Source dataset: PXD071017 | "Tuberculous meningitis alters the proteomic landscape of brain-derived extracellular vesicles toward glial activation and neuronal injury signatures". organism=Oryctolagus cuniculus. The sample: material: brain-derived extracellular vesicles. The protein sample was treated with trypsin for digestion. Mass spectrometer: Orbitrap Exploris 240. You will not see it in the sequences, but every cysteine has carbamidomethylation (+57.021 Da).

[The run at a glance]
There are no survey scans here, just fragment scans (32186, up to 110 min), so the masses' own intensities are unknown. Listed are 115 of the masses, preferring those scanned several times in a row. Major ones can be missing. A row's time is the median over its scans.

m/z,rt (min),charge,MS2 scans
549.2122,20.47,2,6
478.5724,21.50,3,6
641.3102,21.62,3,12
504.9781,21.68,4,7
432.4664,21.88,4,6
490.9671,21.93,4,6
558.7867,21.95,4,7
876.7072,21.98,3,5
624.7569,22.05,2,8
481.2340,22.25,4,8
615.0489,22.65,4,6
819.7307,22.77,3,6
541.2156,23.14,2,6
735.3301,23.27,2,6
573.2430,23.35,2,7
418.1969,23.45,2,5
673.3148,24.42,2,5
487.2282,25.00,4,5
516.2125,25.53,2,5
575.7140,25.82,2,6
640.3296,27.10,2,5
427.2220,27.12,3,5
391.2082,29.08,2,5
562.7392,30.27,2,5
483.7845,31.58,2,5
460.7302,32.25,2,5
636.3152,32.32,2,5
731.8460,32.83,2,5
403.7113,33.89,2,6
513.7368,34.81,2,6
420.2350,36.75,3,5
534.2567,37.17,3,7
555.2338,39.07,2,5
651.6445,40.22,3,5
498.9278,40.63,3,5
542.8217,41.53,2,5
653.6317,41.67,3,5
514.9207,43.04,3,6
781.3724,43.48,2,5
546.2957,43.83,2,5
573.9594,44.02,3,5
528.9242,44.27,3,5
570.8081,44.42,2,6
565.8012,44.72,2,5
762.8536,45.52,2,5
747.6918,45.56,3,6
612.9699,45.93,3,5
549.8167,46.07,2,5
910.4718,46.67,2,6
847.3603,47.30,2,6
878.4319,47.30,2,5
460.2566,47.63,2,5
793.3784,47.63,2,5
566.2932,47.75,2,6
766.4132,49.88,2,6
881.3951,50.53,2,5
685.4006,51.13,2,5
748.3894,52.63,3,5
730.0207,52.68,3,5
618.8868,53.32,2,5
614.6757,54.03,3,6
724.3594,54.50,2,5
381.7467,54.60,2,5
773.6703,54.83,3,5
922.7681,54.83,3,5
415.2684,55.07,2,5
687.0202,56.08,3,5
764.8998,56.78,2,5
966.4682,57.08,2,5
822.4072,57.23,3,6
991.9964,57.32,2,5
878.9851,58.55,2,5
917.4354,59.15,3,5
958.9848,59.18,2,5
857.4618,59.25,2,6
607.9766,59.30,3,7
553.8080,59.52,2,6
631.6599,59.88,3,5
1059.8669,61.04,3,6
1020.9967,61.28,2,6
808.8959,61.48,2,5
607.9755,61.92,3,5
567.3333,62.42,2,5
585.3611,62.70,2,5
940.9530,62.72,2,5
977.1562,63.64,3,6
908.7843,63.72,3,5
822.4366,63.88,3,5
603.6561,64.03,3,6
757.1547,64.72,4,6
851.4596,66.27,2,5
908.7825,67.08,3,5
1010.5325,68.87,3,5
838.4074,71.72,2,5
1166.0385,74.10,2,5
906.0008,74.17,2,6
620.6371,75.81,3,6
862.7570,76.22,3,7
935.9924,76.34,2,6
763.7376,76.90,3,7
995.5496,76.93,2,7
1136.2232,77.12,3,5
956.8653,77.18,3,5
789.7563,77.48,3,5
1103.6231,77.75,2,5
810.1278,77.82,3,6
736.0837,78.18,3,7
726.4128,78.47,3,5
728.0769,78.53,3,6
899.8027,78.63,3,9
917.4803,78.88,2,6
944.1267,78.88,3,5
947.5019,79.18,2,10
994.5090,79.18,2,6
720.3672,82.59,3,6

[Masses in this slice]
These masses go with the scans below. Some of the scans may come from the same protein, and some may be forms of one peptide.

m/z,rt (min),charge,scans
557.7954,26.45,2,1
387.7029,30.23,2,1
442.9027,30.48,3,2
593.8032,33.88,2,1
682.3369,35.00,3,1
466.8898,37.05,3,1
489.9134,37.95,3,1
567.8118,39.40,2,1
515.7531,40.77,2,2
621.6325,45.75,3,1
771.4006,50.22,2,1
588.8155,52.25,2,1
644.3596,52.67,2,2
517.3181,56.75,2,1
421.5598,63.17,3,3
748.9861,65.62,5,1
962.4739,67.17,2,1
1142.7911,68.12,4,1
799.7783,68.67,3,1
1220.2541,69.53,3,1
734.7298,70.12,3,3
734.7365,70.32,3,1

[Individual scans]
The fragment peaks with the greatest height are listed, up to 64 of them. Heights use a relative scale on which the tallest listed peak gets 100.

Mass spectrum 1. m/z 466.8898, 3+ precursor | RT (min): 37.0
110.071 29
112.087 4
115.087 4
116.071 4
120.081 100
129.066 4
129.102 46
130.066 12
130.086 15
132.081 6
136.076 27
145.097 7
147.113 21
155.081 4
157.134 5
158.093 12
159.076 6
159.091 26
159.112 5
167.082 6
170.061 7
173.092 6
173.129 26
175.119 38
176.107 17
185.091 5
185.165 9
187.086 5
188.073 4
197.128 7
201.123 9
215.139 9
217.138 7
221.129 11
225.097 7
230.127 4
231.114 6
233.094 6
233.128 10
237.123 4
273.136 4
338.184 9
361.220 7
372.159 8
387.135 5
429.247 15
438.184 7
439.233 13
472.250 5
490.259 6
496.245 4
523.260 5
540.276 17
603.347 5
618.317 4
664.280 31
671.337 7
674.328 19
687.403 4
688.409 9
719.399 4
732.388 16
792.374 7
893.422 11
Sequence: FTAWTKPECMK, firm
Fragment assignments: immonium F (120.08); y1-H2O (129.10); y1-NH3 (130.09); y1 (147.11); immonium W (159.09); a2 (221.13); b2-H2O (231.11); int(PEC) (387.14); y3 (438.18); y5 (664.28); y6 (792.37); y7 (893.42)
Probably mixed in: SIELESVR, charge 2, m/z 466.76; its peaks: y1 (175.12); b2 (201.12); y3 (361.22); y4 (490.26); y5 (603.35); y6 (732.39)

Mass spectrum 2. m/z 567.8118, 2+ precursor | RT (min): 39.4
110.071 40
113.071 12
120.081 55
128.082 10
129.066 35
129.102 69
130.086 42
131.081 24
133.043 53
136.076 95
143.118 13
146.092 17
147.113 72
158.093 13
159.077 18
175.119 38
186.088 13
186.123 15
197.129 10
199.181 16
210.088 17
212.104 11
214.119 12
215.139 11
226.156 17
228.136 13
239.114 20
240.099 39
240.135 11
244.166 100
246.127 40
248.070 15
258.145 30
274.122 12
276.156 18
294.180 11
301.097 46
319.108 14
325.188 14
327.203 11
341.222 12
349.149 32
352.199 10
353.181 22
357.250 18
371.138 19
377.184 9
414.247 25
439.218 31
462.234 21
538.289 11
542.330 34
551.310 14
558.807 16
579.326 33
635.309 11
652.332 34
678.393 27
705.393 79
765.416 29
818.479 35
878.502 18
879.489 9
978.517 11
Sequence: QQLINVYEK, firm
Fragment assignments: y1-H2O (129.10); y1-NH3 (130.09); immonium Y (136.08); y1 (147.11); b2-H2O (239.11); b2-NH3 (240.10); y2-H2O (258.15); y2 (276.16); int(INV) (327.20); b3-H2O (352.20); b3-NH3 (353.18); int(NVY) (377.18); y3 (439.22); y4 (538.29); parent-H2O++ (558.81); b5-H2O (579.33); y5-NH3 (635.31); y5 (652.33); b6-H2O (678.39); y6 (765.42); y7 (878.50)
Probably mixed in: ASCLYGQLPK, charge 2, m/z 568.79; its peaks: b2 (159.08); y2 (244.17); b3 (319.11); y3 (357.25); y5 (542.33); y6 (705.39); y7 (818.48)

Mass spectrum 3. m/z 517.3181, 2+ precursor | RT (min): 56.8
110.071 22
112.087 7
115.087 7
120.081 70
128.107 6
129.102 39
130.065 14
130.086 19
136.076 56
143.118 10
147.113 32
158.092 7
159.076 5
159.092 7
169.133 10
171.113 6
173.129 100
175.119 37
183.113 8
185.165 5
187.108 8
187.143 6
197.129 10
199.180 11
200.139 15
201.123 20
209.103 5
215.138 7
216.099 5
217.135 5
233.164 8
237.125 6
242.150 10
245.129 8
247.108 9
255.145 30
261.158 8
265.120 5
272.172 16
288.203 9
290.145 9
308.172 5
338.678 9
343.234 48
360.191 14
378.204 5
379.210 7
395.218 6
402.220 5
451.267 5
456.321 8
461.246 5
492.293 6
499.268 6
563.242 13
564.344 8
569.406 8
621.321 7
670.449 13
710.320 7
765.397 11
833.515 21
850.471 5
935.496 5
Sequence: SIYTLLPVK, firm
Fragment assignments: y1-H2O (129.10); y1-NH3 (130.09); immonium Y (136.08); y1 (147.11); a2 (173.13); b2-H2O (183.11); b2 (201.12); y3 (343.23); int(IYT-H2O) (360.19); int(IYT) (378.20); y4 (456.32); y5 (569.41); y6 (670.45); y7 (833.52)

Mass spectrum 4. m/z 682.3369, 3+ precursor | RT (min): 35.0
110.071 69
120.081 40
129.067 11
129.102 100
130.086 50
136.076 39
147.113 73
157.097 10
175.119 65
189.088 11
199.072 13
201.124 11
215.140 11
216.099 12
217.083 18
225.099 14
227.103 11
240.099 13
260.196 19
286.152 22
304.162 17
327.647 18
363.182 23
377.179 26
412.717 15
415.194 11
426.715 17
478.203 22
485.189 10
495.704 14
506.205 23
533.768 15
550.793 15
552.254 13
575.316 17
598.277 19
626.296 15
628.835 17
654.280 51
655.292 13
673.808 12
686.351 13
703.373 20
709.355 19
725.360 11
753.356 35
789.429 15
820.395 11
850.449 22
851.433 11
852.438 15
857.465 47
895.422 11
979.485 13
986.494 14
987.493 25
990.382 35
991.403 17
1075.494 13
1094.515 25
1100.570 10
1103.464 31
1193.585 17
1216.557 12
Sequence: TDDKGHVVVDEFQNTNVK, firm
Fragment assignments: immonium H (110.07); immonium F (120.08); y1-H2O (129.10); y1-NH3 (130.09); y1 (147.11); a2 (189.09); b2-H2O (199.07); int(NT) (216.10); b2 (217.08); b6++ (327.65); b7++ (377.18); b8++ (426.72); b10++ (533.77); y5 (575.32); b11++ (598.28); a6 (626.30); b6 (654.28); y6-NH3 (686.35); y6 (703.37); a7 (725.36); b7 (753.36); y7 (850.45); b8 (852.44); y15++ (857.47); y8 (979.49); y9 (1094.52); y10 (1193.59)

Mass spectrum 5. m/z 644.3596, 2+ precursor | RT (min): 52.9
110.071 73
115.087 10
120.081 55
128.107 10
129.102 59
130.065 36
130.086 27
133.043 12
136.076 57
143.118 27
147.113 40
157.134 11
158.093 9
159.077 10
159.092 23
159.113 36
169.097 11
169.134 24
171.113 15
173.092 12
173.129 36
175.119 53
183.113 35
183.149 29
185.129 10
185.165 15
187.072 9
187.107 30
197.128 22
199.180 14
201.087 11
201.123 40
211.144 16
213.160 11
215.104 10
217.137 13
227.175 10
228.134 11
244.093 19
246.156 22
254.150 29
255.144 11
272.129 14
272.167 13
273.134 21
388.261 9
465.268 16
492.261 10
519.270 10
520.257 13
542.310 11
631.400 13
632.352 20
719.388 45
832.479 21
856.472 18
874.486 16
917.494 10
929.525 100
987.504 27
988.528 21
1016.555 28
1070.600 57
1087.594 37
Sequence: VTASPLSLCALR, firm
Fragment assignments: immonium C(cam) (133.04); y1-NH3 (158.09); a2 (173.13); y1 (175.12); b2-H2O (183.11); b2 (201.12); b3-H2O (254.15); y8++ (465.27); y4 (519.27); y5 (632.35); y6 (719.39); y7 (832.48); y8 (929.53); y9 (1016.56); y10 (1087.59)

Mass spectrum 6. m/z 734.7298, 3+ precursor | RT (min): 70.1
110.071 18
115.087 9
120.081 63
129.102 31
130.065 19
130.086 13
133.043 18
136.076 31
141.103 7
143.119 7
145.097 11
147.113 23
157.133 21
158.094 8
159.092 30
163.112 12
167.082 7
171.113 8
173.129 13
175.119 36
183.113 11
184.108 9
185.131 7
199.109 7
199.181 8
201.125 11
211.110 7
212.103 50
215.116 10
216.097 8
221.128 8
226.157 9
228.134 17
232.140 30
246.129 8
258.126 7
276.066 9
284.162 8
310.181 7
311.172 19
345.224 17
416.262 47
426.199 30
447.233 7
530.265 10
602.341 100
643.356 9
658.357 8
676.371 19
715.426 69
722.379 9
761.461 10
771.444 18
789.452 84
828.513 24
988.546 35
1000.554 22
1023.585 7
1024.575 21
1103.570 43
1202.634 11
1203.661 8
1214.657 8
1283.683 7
Sequence: KPTFTTIPNVDCLLWAIGR, firm
Fragment assignments: immonium F (120.08); immonium C(cam) (133.04); int(IG-CO) (143.12); int(AI-CO) (157.13); y1-NH3 (158.09); immonium W (159.09); int(IG) (171.11); y1 (175.12); int(PN-CO) (184.11); int(AI) (185.13); int(PT) (199.11); int(PN) (212.10); y2-NH3 (215.12); b2 (226.16); y2 (232.14); int(WA) (258.13); int(DC) (276.07); b3-NH3 (310.18); int(PNV) (311.17); y3 (345.22); y4 (416.26); int(PNVD) (426.20); y5 (602.34); b6-H2O (658.36); b6 (676.37); y6 (715.43); a7 (761.46); b7-H2O (771.44); b7 (789.45); y7 (828.51); y8 (988.55); b9 (1000.55); y9 (1103.57); y10 (1202.63); b11 (1214.66)

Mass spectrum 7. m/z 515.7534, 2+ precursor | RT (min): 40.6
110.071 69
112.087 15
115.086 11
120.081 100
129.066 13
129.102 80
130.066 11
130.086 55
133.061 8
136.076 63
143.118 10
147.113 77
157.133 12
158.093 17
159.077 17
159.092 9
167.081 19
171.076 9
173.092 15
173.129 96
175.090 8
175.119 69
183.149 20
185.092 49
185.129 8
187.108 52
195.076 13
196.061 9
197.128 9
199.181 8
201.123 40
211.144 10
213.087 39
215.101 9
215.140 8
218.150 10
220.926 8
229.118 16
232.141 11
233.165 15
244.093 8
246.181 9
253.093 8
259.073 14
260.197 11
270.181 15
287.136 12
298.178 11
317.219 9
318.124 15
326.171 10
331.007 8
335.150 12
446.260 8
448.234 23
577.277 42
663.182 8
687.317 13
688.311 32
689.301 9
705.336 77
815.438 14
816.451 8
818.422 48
Sequence: DPLQEICR, firm
Fragment assignments: immonium R-NH3 (112.09); y1-NH3 (158.09); y1 (175.12); a2 (185.09); b2-H2O (195.08); b2 (213.09); a3 (298.18); y2-NH3 (318.12); b3 (326.17); y2 (335.15); y3 (448.23); y4 (577.28); y5-NH3 (688.31); y5 (705.34); y6 (818.42)

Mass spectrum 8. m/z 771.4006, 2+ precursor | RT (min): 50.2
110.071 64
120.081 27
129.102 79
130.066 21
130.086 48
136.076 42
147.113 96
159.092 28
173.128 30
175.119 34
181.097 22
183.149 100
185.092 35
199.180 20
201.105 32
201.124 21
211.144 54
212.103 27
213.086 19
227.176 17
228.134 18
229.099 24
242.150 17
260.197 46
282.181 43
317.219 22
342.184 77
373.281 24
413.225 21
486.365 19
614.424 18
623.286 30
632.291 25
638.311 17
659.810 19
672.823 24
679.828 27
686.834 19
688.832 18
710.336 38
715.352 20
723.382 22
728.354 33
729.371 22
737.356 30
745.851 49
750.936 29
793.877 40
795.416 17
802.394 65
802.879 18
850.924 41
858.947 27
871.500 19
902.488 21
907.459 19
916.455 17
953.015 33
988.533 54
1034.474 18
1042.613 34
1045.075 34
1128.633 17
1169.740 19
Sequence: DPNSSGLNLNNVGIK, good
Fragment assignments: y1-H2O (129.10); y1-NH3 (130.09); y1 (147.11); a2 (185.09); b2 (213.09); y2 (260.20); y3 (317.22); y8 (871.50); y11 (1128.63)

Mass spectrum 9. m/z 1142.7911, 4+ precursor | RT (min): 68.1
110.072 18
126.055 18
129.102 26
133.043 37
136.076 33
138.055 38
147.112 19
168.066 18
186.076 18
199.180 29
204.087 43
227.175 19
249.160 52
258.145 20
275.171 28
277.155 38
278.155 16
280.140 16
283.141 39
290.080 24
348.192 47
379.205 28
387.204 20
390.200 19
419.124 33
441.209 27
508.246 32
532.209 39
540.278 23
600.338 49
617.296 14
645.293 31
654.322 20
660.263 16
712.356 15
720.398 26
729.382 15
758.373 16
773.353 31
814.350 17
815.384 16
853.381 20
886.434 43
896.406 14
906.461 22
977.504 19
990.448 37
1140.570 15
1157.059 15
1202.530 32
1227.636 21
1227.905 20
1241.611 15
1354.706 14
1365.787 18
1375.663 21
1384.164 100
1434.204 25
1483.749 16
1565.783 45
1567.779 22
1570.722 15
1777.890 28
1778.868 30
Sequence: no reliable match
Part of the spectrum fits: YIAIASTTVETAEPEKEVEPALELLEPIDQK, charge 3, m/z 1142.93; its peaks: y1 (147.11); y2 (275.17); b2 (277.16); b3 (348.19); y3 (390.20); y5 (600.34); b7 (720.40); y6 (729.38)

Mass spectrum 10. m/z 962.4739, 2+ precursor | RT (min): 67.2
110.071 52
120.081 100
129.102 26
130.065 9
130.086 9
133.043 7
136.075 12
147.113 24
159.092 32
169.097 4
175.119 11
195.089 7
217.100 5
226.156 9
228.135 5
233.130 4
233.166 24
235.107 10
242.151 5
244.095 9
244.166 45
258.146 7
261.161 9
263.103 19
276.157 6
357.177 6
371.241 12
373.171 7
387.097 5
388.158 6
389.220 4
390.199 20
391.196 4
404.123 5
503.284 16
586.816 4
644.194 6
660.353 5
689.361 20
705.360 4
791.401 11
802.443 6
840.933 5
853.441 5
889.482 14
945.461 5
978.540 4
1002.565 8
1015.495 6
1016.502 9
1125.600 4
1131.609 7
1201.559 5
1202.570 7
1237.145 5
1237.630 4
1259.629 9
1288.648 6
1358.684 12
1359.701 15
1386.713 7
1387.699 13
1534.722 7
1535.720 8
Sequence: FLQDCQELSLWINEK picked at isotope +1, good
Fragment assignments: immonium F (120.08); y1-H2O (129.10); y1-NH3 (130.09); immonium C(cam) (133.04); y1 (147.11); immonium W (159.09); int(IN) (228.14); a2 (233.17); int(LQ) (242.15); int(QD) (244.10); y2-H2O (258.15); b2 (261.16); y2 (276.16); int(LQD) (357.18); y3-NH3 (373.17); b3 (389.22); y3 (390.20); int(QDC) (404.12); y4 (503.28); y5 (689.36); y6 (802.44); y7 (889.48); y8 (1002.57); y9 (1131.61); y12 (1534.72); y12 M+1 (1535.72)

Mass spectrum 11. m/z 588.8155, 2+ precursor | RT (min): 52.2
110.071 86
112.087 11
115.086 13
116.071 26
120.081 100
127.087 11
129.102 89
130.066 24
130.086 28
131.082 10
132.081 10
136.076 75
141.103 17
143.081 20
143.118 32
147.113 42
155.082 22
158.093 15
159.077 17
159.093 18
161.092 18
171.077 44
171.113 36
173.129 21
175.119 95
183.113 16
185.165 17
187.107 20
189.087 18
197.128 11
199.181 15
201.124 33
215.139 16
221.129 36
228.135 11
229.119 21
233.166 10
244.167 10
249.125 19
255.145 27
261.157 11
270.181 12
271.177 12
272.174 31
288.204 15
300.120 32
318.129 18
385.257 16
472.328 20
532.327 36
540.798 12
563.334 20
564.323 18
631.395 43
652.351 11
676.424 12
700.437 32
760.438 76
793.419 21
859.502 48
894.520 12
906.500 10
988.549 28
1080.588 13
Sequence: STEVEVFLPR, firm
Fragment assignments: immonium R-NH3 (112.09); immonium F (120.08); y1-NH3 (158.09); a2 (161.09); b2-H2O (171.08); y1 (175.12); b2 (189.09); y2-NH3 (255.15); y2 (272.17); b3-H2O (300.12); b3 (318.13); y3 (385.26); y4 (532.33); y5 (631.40); y6 (760.44); y7 (859.50); y8 (988.55)

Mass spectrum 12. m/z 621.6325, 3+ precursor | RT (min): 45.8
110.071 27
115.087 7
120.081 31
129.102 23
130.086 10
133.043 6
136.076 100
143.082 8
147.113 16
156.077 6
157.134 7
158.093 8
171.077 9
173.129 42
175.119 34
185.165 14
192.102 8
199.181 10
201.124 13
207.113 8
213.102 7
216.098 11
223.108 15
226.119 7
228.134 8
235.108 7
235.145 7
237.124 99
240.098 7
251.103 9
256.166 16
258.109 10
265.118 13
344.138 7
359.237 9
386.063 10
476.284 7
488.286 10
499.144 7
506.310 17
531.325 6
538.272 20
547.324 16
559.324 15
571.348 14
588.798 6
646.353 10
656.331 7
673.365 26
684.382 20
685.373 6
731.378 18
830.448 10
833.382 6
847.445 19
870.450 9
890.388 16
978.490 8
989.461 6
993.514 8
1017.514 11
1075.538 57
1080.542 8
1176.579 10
Sequence: TYSTSFTPMYHAVTTR, firm
Fragment assignments: immonium H (110.07); immonium F (120.08); immonium Y (136.08); y1-NH3 (158.09); int(VT-CO) (173.13); y1 (175.12); int(VT) (201.12); int(SF-CO) (207.11); int(SF) (235.11); a2 (237.12); b2 (265.12); y4 (476.28); y9++ (538.27); y5 (547.32); y10++ (588.80); y6 (684.38); y7 (847.45); y8 (978.49); y9 (1075.54); y10 (1176.58)
Probably mixed in: YSYVCPDLVK, charge 2, m/z 622.31; its peaks: y1 (147.11); b2 (251.10); y5 (571.35); y6 (731.38); y7 (830.45); y8 (993.51); y9 (1080.54)

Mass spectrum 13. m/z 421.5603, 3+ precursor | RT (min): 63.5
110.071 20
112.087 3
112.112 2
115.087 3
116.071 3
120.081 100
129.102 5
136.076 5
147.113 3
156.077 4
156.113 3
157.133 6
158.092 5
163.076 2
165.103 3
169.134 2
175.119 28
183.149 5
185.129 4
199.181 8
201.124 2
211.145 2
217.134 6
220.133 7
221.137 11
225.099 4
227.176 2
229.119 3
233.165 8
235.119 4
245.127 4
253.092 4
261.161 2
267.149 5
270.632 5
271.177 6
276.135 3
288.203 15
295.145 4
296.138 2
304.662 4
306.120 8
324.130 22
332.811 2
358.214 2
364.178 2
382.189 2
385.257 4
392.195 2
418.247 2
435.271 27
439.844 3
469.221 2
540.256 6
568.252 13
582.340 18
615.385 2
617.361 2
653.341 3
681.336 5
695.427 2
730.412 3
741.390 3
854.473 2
Sequence: ADHPFLFFIR, firm
Fragment assignments: immonium H (110.07); immonium R-NH3 (112.09); immonium F (120.08); y1-NH3 (158.09); y1 (175.12); int(PF-CO) (217.13); int(DH-CO) (225.10); int(FL-CO) (233.17); int(HP) (235.12); int(PF) (245.13); int(DH) (253.09); int(FL) (261.16); int(FF-CO) (267.15); y2-NH3 (271.18); y2 (288.20); int(FF) (295.15); a3 (296.14); b3-H2O (306.12); b3 (324.13); int(PFL) (358.21); int(HPF) (382.19); y3-NH3 (418.25); y3 (435.27); a5 (540.26); b5 (568.25); y4 (582.34); a6 (653.34); b6 (681.34); y5 (695.43)

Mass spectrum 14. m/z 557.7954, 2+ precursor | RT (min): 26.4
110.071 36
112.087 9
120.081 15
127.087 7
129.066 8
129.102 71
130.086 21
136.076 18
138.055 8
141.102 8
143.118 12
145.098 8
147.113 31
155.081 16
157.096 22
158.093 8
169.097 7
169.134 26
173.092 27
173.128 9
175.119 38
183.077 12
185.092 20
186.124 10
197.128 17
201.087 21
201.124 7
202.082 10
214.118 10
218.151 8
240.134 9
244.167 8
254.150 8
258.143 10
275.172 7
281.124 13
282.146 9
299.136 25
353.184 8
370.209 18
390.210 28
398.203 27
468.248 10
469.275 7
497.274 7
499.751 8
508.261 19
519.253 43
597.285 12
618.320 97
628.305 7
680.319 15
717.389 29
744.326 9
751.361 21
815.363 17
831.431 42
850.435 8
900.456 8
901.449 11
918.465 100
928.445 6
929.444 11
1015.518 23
Sequence: VPSNVVEGSAR, firm
Fragment assignments: immonium R-NH3 (112.09); int(PS-CO) (157.10); y1-NH3 (158.09); a2 (169.13); y1 (175.12); int(PS) (185.09); int(NV-CO) (186.12); b2 (197.13); int(SN) (202.08); int(NV) (214.12); int(PSN-H2O) (281.12); int(PSN) (299.14); a4 (370.21); y4 (390.21); b4 (398.20); a5 (469.28); b5 (497.27); y10-NH3++ (499.75); y10++ (508.26); y5 (519.25); y6 (618.32); y7 (717.39); y8 (831.43); y9-H2O (900.46); y9 (918.47); y10 (1015.52)
Probably mixed in: EAVAM[Oxidation]ESYAK, charge 2, m/z 557.76; its peaks: y1 (147.11); b2 (201.09); y2 (218.15); y4 (468.25); y5 (597.29); y6 (744.33); y7 (815.36)

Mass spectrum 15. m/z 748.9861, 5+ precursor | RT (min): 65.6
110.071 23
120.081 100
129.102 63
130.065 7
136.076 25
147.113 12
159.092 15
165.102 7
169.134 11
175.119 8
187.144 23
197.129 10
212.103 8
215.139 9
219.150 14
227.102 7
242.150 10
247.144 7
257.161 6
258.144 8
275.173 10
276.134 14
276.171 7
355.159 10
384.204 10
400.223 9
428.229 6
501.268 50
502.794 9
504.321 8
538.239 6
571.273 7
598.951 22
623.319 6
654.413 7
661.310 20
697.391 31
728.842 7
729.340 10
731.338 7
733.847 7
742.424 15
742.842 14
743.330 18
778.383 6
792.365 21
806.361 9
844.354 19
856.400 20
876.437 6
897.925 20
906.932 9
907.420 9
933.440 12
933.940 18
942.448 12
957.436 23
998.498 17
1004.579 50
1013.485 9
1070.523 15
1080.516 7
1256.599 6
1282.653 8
Sequence: FVHTSFHGVGHDYVQTAFQVFGFKPPIPVPEQK, good
Fragment assignments: immonium H (110.07); immonium F (120.08); y1-H2O (129.10); immonium Y (136.08); y1 (147.11); int(PV-CO) (169.13); int(PV) (197.13); a2 (219.15); int(PE) (227.10); b2 (247.14); y2-H2O (257.16); y2-NH3 (258.14); y2 (275.17); int(FQ) (276.13); int(FK) (276.17); b3 (384.20); int(VQTA) (400.22); y4 (501.27); y9++ (502.79); int(PPIPV) (504.32); b15+++ (571.27); b12++ (661.31); y6 (697.39); y13++ (742.42); b13++ (742.84); b16-H2O++ (897.93); b16++ (906.93); b17-H2O++ (933.44); b17-NH3++ (933.94); b17++ (942.45); y9 (1004.58)

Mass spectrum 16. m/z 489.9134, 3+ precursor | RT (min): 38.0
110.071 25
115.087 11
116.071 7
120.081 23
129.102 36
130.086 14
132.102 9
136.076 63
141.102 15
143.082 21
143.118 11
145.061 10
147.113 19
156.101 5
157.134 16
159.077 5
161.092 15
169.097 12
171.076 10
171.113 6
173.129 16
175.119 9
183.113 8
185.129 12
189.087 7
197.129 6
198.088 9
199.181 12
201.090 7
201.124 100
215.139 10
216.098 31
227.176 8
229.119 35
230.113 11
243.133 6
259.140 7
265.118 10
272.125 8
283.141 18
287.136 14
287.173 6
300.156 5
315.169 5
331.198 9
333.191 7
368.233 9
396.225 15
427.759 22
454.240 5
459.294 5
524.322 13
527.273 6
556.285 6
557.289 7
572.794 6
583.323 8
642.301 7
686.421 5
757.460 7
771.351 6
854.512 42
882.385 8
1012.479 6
Sequence: LAAAELQEN[Deamidated]GHWK, good
Fragment assignments: immonium H (110.07); y1-H2O (129.10); y1-NH3 (130.09); y1 (147.11); a2 (157.13); b2 (185.13); y2 (333.19); y4 (527.27); y5 (642.30); y6 (771.35); y8 (1012.48)

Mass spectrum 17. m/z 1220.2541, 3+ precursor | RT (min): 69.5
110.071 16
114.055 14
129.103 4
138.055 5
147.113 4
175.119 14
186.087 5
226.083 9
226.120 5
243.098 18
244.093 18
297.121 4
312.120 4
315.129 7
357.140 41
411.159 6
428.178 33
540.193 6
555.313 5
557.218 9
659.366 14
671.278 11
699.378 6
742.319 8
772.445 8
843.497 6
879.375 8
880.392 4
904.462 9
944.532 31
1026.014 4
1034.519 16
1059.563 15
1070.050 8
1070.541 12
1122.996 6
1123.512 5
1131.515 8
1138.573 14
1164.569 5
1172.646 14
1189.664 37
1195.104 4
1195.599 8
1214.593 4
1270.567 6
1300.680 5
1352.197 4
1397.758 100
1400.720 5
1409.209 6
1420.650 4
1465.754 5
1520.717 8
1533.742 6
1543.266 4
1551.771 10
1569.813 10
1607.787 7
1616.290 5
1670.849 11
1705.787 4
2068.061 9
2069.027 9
Sequence: [Acetyl]-AENAEGDLNSNLLHAPYHTGDPQLDTAIGQWLR, firm
Fragment assignments: immonium H (110.07); b1 (114.06); y1 (175.12); int(NA) (186.09); int(EN-H2O) (226.08); int(PQ) (226.12); b2 (243.10); int(EN) (244.09); int(ENA-H2O) (297.12); int(ENA) (315.13); b3 (357.14); b4 (428.18); b5-NH3 (540.19); b5 (557.22); y5 (659.37); int(PYHTGD) (671.28); y12++ (699.38); y6 (772.45); y7 (843.50); y16++ (904.46); y8 (944.53); y18-NH3++ (1026.01); y18++ (1034.52); y9 (1059.56); y19++ (1070.05); b21-NH3++ (1123.00); b21++ (1131.52); y20++ (1138.57); y10 (1172.65); y21++ (1195.10); y21++ M+1 (1195.60); parent-NH3+++ (1214.59); b12 (1270.57); y11 (1300.68); y24++ (1352.20); y12 (1397.76); y25-NH3++ (1400.72); y25++ (1409.21); y26++ (1465.75); b14 (1520.72); y28-NH3++ (1543.27); y28++ (1551.77); y14 (1569.81); y29-NH3++ (1607.79); y29++ (1616.29); y15 (1670.85); y18 (2068.06)

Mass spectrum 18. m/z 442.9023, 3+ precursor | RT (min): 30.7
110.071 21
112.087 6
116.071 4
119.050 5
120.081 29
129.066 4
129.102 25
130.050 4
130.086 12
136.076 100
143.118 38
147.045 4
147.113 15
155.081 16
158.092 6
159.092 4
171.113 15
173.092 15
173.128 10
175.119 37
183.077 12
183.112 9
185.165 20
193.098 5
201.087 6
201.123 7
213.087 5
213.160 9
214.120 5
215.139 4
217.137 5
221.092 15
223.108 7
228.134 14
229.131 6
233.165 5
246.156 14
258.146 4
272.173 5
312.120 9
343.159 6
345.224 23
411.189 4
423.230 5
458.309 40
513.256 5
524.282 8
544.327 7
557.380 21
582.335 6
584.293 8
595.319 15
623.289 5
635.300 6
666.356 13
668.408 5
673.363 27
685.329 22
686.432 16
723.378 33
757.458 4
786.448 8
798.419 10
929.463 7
Sequence: AVAGVMITASHNR, firm
Fragment assignments: immonium H (110.07); immonium R-NH3 (112.09); a2 (143.12); y1-NH3 (158.09); b2 (171.11); y1 (175.12); int(VAG) (228.13); y4 (513.26); y5 (584.29); y6 (685.33); y7 (798.42); y8 (929.46)
Probably mixed in: YGAATFTR, charge 2, m/z 443.72; its peaks: b2 (221.09); y4 (524.28); y5 (595.32); y6 (666.36); y7 (723.38)

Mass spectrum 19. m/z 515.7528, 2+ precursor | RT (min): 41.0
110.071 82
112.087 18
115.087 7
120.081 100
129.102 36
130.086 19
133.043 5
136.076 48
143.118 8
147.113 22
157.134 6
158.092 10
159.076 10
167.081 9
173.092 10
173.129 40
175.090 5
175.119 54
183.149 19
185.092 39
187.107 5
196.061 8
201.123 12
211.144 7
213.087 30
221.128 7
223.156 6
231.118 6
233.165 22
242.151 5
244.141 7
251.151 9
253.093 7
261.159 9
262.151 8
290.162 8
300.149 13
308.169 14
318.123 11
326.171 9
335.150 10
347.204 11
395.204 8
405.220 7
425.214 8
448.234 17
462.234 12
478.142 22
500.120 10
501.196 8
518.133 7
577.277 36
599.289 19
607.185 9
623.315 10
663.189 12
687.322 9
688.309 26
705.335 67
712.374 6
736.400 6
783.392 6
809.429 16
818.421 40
The same precursor as scan 7 and at about the same time. The peaks in common include that scan's b2, b3, y1, y2, y3, y4, y5 and y6.
Sequence: DPLQEICR, firm
Fragment assignments: immonium R-NH3 (112.09); immonium C(cam) (133.04); y1-NH3 (158.09); y1 (175.12); a2 (185.09); b2 (213.09); y2-NH3 (318.12); b3 (326.17); y2 (335.15); y3 (448.23); y4 (577.28); y5-H2O (687.32); y5-NH3 (688.31); y5 (705.34); y6 (818.42)
Probably mixed in: GLHLSDIPIHDATR, charge 3, m/z 515.61; its peaks: b3 (308.17); y3 (347.20); y4 (462.23); y5 (599.29); b6 (623.32); y6 (712.37); b7 (736.40); y7 (809.43)

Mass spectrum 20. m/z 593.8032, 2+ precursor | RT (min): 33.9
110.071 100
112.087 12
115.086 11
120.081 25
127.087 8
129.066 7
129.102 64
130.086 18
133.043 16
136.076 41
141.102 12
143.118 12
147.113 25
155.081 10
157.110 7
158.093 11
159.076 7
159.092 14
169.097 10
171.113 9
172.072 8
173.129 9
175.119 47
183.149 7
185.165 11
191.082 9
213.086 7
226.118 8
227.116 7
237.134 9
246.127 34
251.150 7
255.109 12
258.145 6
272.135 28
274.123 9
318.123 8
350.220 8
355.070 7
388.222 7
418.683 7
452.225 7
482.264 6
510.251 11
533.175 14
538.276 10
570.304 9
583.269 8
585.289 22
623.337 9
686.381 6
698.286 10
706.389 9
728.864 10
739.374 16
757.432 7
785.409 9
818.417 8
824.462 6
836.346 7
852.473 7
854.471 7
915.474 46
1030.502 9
Sequence: RDPLQEICR, firm
Fragment assignments: immonium R-NH3 (112.09); immonium C(cam) (133.04); y1-H2O (157.11); y1-NH3 (158.09); y1 (175.12); b2-NH3 (255.11); b2 (272.14); y2-NH3 (318.12); parent-NH3++ (585.29); b6 (739.37); y6 (818.42); y7 (915.47); y8 (1030.50)

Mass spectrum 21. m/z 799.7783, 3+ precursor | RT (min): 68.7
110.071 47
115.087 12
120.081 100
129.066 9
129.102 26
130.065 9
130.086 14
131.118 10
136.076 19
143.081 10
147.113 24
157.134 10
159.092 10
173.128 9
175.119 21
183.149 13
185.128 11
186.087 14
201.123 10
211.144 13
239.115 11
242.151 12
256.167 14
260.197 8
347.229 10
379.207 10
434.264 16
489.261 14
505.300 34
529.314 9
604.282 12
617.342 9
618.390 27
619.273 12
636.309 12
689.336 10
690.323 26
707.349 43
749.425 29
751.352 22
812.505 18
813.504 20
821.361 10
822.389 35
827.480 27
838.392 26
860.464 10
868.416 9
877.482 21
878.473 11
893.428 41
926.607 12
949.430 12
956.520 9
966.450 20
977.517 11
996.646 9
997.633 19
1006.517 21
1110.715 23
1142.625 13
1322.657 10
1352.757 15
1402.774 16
Sequence: LQGGLTQLSFPLSVEPILGHYK, good
Fragment assignments: immonium H (110.07); immonium F (120.08); y1-H2O (129.10); y1-NH3 (130.09); immonium Y (136.08); y1 (147.11); b2 (242.15); y5 (617.34); y7 (827.48); y8 (956.52); b11 (1142.63); y12 (1352.76)

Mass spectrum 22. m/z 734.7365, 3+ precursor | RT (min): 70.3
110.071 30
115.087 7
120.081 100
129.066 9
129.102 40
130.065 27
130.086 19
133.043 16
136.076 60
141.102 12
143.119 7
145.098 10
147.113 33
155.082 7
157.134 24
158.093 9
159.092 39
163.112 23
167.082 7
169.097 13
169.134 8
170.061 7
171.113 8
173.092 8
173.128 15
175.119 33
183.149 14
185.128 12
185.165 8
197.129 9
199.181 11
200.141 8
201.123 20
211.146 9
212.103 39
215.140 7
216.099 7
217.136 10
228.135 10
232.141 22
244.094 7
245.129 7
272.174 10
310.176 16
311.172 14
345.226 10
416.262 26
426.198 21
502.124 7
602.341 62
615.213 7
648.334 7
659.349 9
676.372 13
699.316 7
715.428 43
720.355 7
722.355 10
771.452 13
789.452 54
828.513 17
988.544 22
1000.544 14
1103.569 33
Same precursor as scan 6 and at about the same time. The peaks in common include scan 6's y2, y3, y4, y5, y6, y7, y8 and y9.
Sequence: KPTFTTIPNVDCLLWAIGR, good
Fragment assignments: immonium F (120.08); immonium C(cam) (133.04); int(IG-CO) (143.12); int(AI-CO) (157.13); y1-NH3 (158.09); immonium W (159.09); int(IG) (171.11); y1 (175.12); int(IP-CO) (183.15); int(AI) (185.13); int(TI-H2O) (197.13); int(IP) (211.15); int(PN) (212.10); int(TI) (215.14); y2 (232.14); b3-NH3 (310.18); int(PNV) (311.17); y3 (345.23); y4 (416.26); int(PNVD) (426.20); y5 (602.34); b6 (676.37); int(PNVDCL) (699.32); y6 (715.43); b7 (789.45); y7 (828.51); y8 (988.54); b9 (1000.54); y9 (1103.57)

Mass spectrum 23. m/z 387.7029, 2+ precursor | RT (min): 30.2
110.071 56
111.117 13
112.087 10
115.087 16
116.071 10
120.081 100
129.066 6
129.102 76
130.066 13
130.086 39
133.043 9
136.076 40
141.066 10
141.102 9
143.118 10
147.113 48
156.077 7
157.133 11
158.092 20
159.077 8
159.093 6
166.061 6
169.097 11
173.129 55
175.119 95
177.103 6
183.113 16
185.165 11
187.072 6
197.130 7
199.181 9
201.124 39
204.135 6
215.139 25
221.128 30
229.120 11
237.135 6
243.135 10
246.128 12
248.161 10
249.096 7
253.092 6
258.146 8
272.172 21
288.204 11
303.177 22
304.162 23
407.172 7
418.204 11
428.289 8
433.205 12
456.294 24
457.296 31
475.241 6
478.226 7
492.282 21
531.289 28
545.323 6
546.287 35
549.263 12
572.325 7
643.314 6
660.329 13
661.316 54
Sequence: DLLDNGK, speculative
Fragment assignments: y1-H2O (129.10); y1-NH3 (130.09); y1 (147.11); a2 (201.12); y2 (204.14); b2 (229.12); y4 (433.21); y5 (546.29)

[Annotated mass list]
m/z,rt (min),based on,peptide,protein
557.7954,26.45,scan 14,VPSNVVEGSAR,Pregnancy zone protein (G1SQV9)
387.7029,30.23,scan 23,DLLDNGK (only a guess),"PGM2L1, if the peptide is right"
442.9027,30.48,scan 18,AVAGVMITASHNR,PGM2L1
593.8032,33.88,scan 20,RDPLQEICR,PGM2L1
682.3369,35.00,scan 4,TDDKGHVVVDEFQNTNVK,GSR
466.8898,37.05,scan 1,FTAWTKPECMK,SERPINB9
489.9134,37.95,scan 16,LAAAELQEN[Deamidated]GHWK,PGM2L1
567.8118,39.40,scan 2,QQLINVYEK,PGM2L1
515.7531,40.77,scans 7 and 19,DPLQEICR,PGM2L1
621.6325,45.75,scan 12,TYSTSFTPMYHAVTTR,GSR
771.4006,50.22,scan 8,DPNSSGLNLNNVGIK,GSR
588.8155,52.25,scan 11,STEVEVFLPR,SERPINB9
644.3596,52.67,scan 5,VTASPLSLCALR,Pregnancy zone protein (G1SQV9)
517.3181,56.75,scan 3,SIYTLLPVK,Pregnancy zone protein (G1SQV9)
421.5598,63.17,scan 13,ADHPFLFFIR,SERPINB9
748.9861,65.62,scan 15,FVHTSFHGVGHDYVQTAFQVFGFKPPIPVPEQK,PGM2L1
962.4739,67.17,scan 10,FLQDCQELSLWINEK picked at isotope +1,SPTBN1
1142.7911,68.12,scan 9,unassigned,-
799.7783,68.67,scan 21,LQGGLTQLSFPLSVEPILGHYK,Pregnancy zone protein (G1SQV9)
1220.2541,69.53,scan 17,[Acetyl]-AENAEGDLNSNLLHAPYHTGDPQLDTAIGQWLR,PGM2L1
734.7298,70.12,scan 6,KPTFTTIPNVDCLLWAIGR,GSR
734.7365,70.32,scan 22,KPTFTTIPNVDCLLWAIGR,GSR

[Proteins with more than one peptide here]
- Scans 1, 11 and 13: 3 peptides of Serpin family B member 9 (SERPINB9, G1SN70). These scans cover residues 251-271 and 351-360 of its 376 residues.
- Scans 2, 7, 15, 16, 17, 18, 19 and 20: 7 peptides of Phosphoglucomutase 2 like 1 (PGM2L1, G1SPH6). These scans cover residues 2-34, 166-178, 229-237, 260-292, 338-350 and 473-481 of its 622 residues. Scan 23 may belong here too.
- Scans 3, 5, 14 and 21: 4 peptides of Pregnancy zone protein (G1SQV9). These scans cover residues 158-179, 562-573, 592-600 and 893-903 of its 1418 residues.
- Scans 4, 6, 8, 12 and 22: 4 peptides of glutathione-disulfide reductase (GSR, G1TD98). These scans cover residues 260-311 and 385-400 of its 465 residues.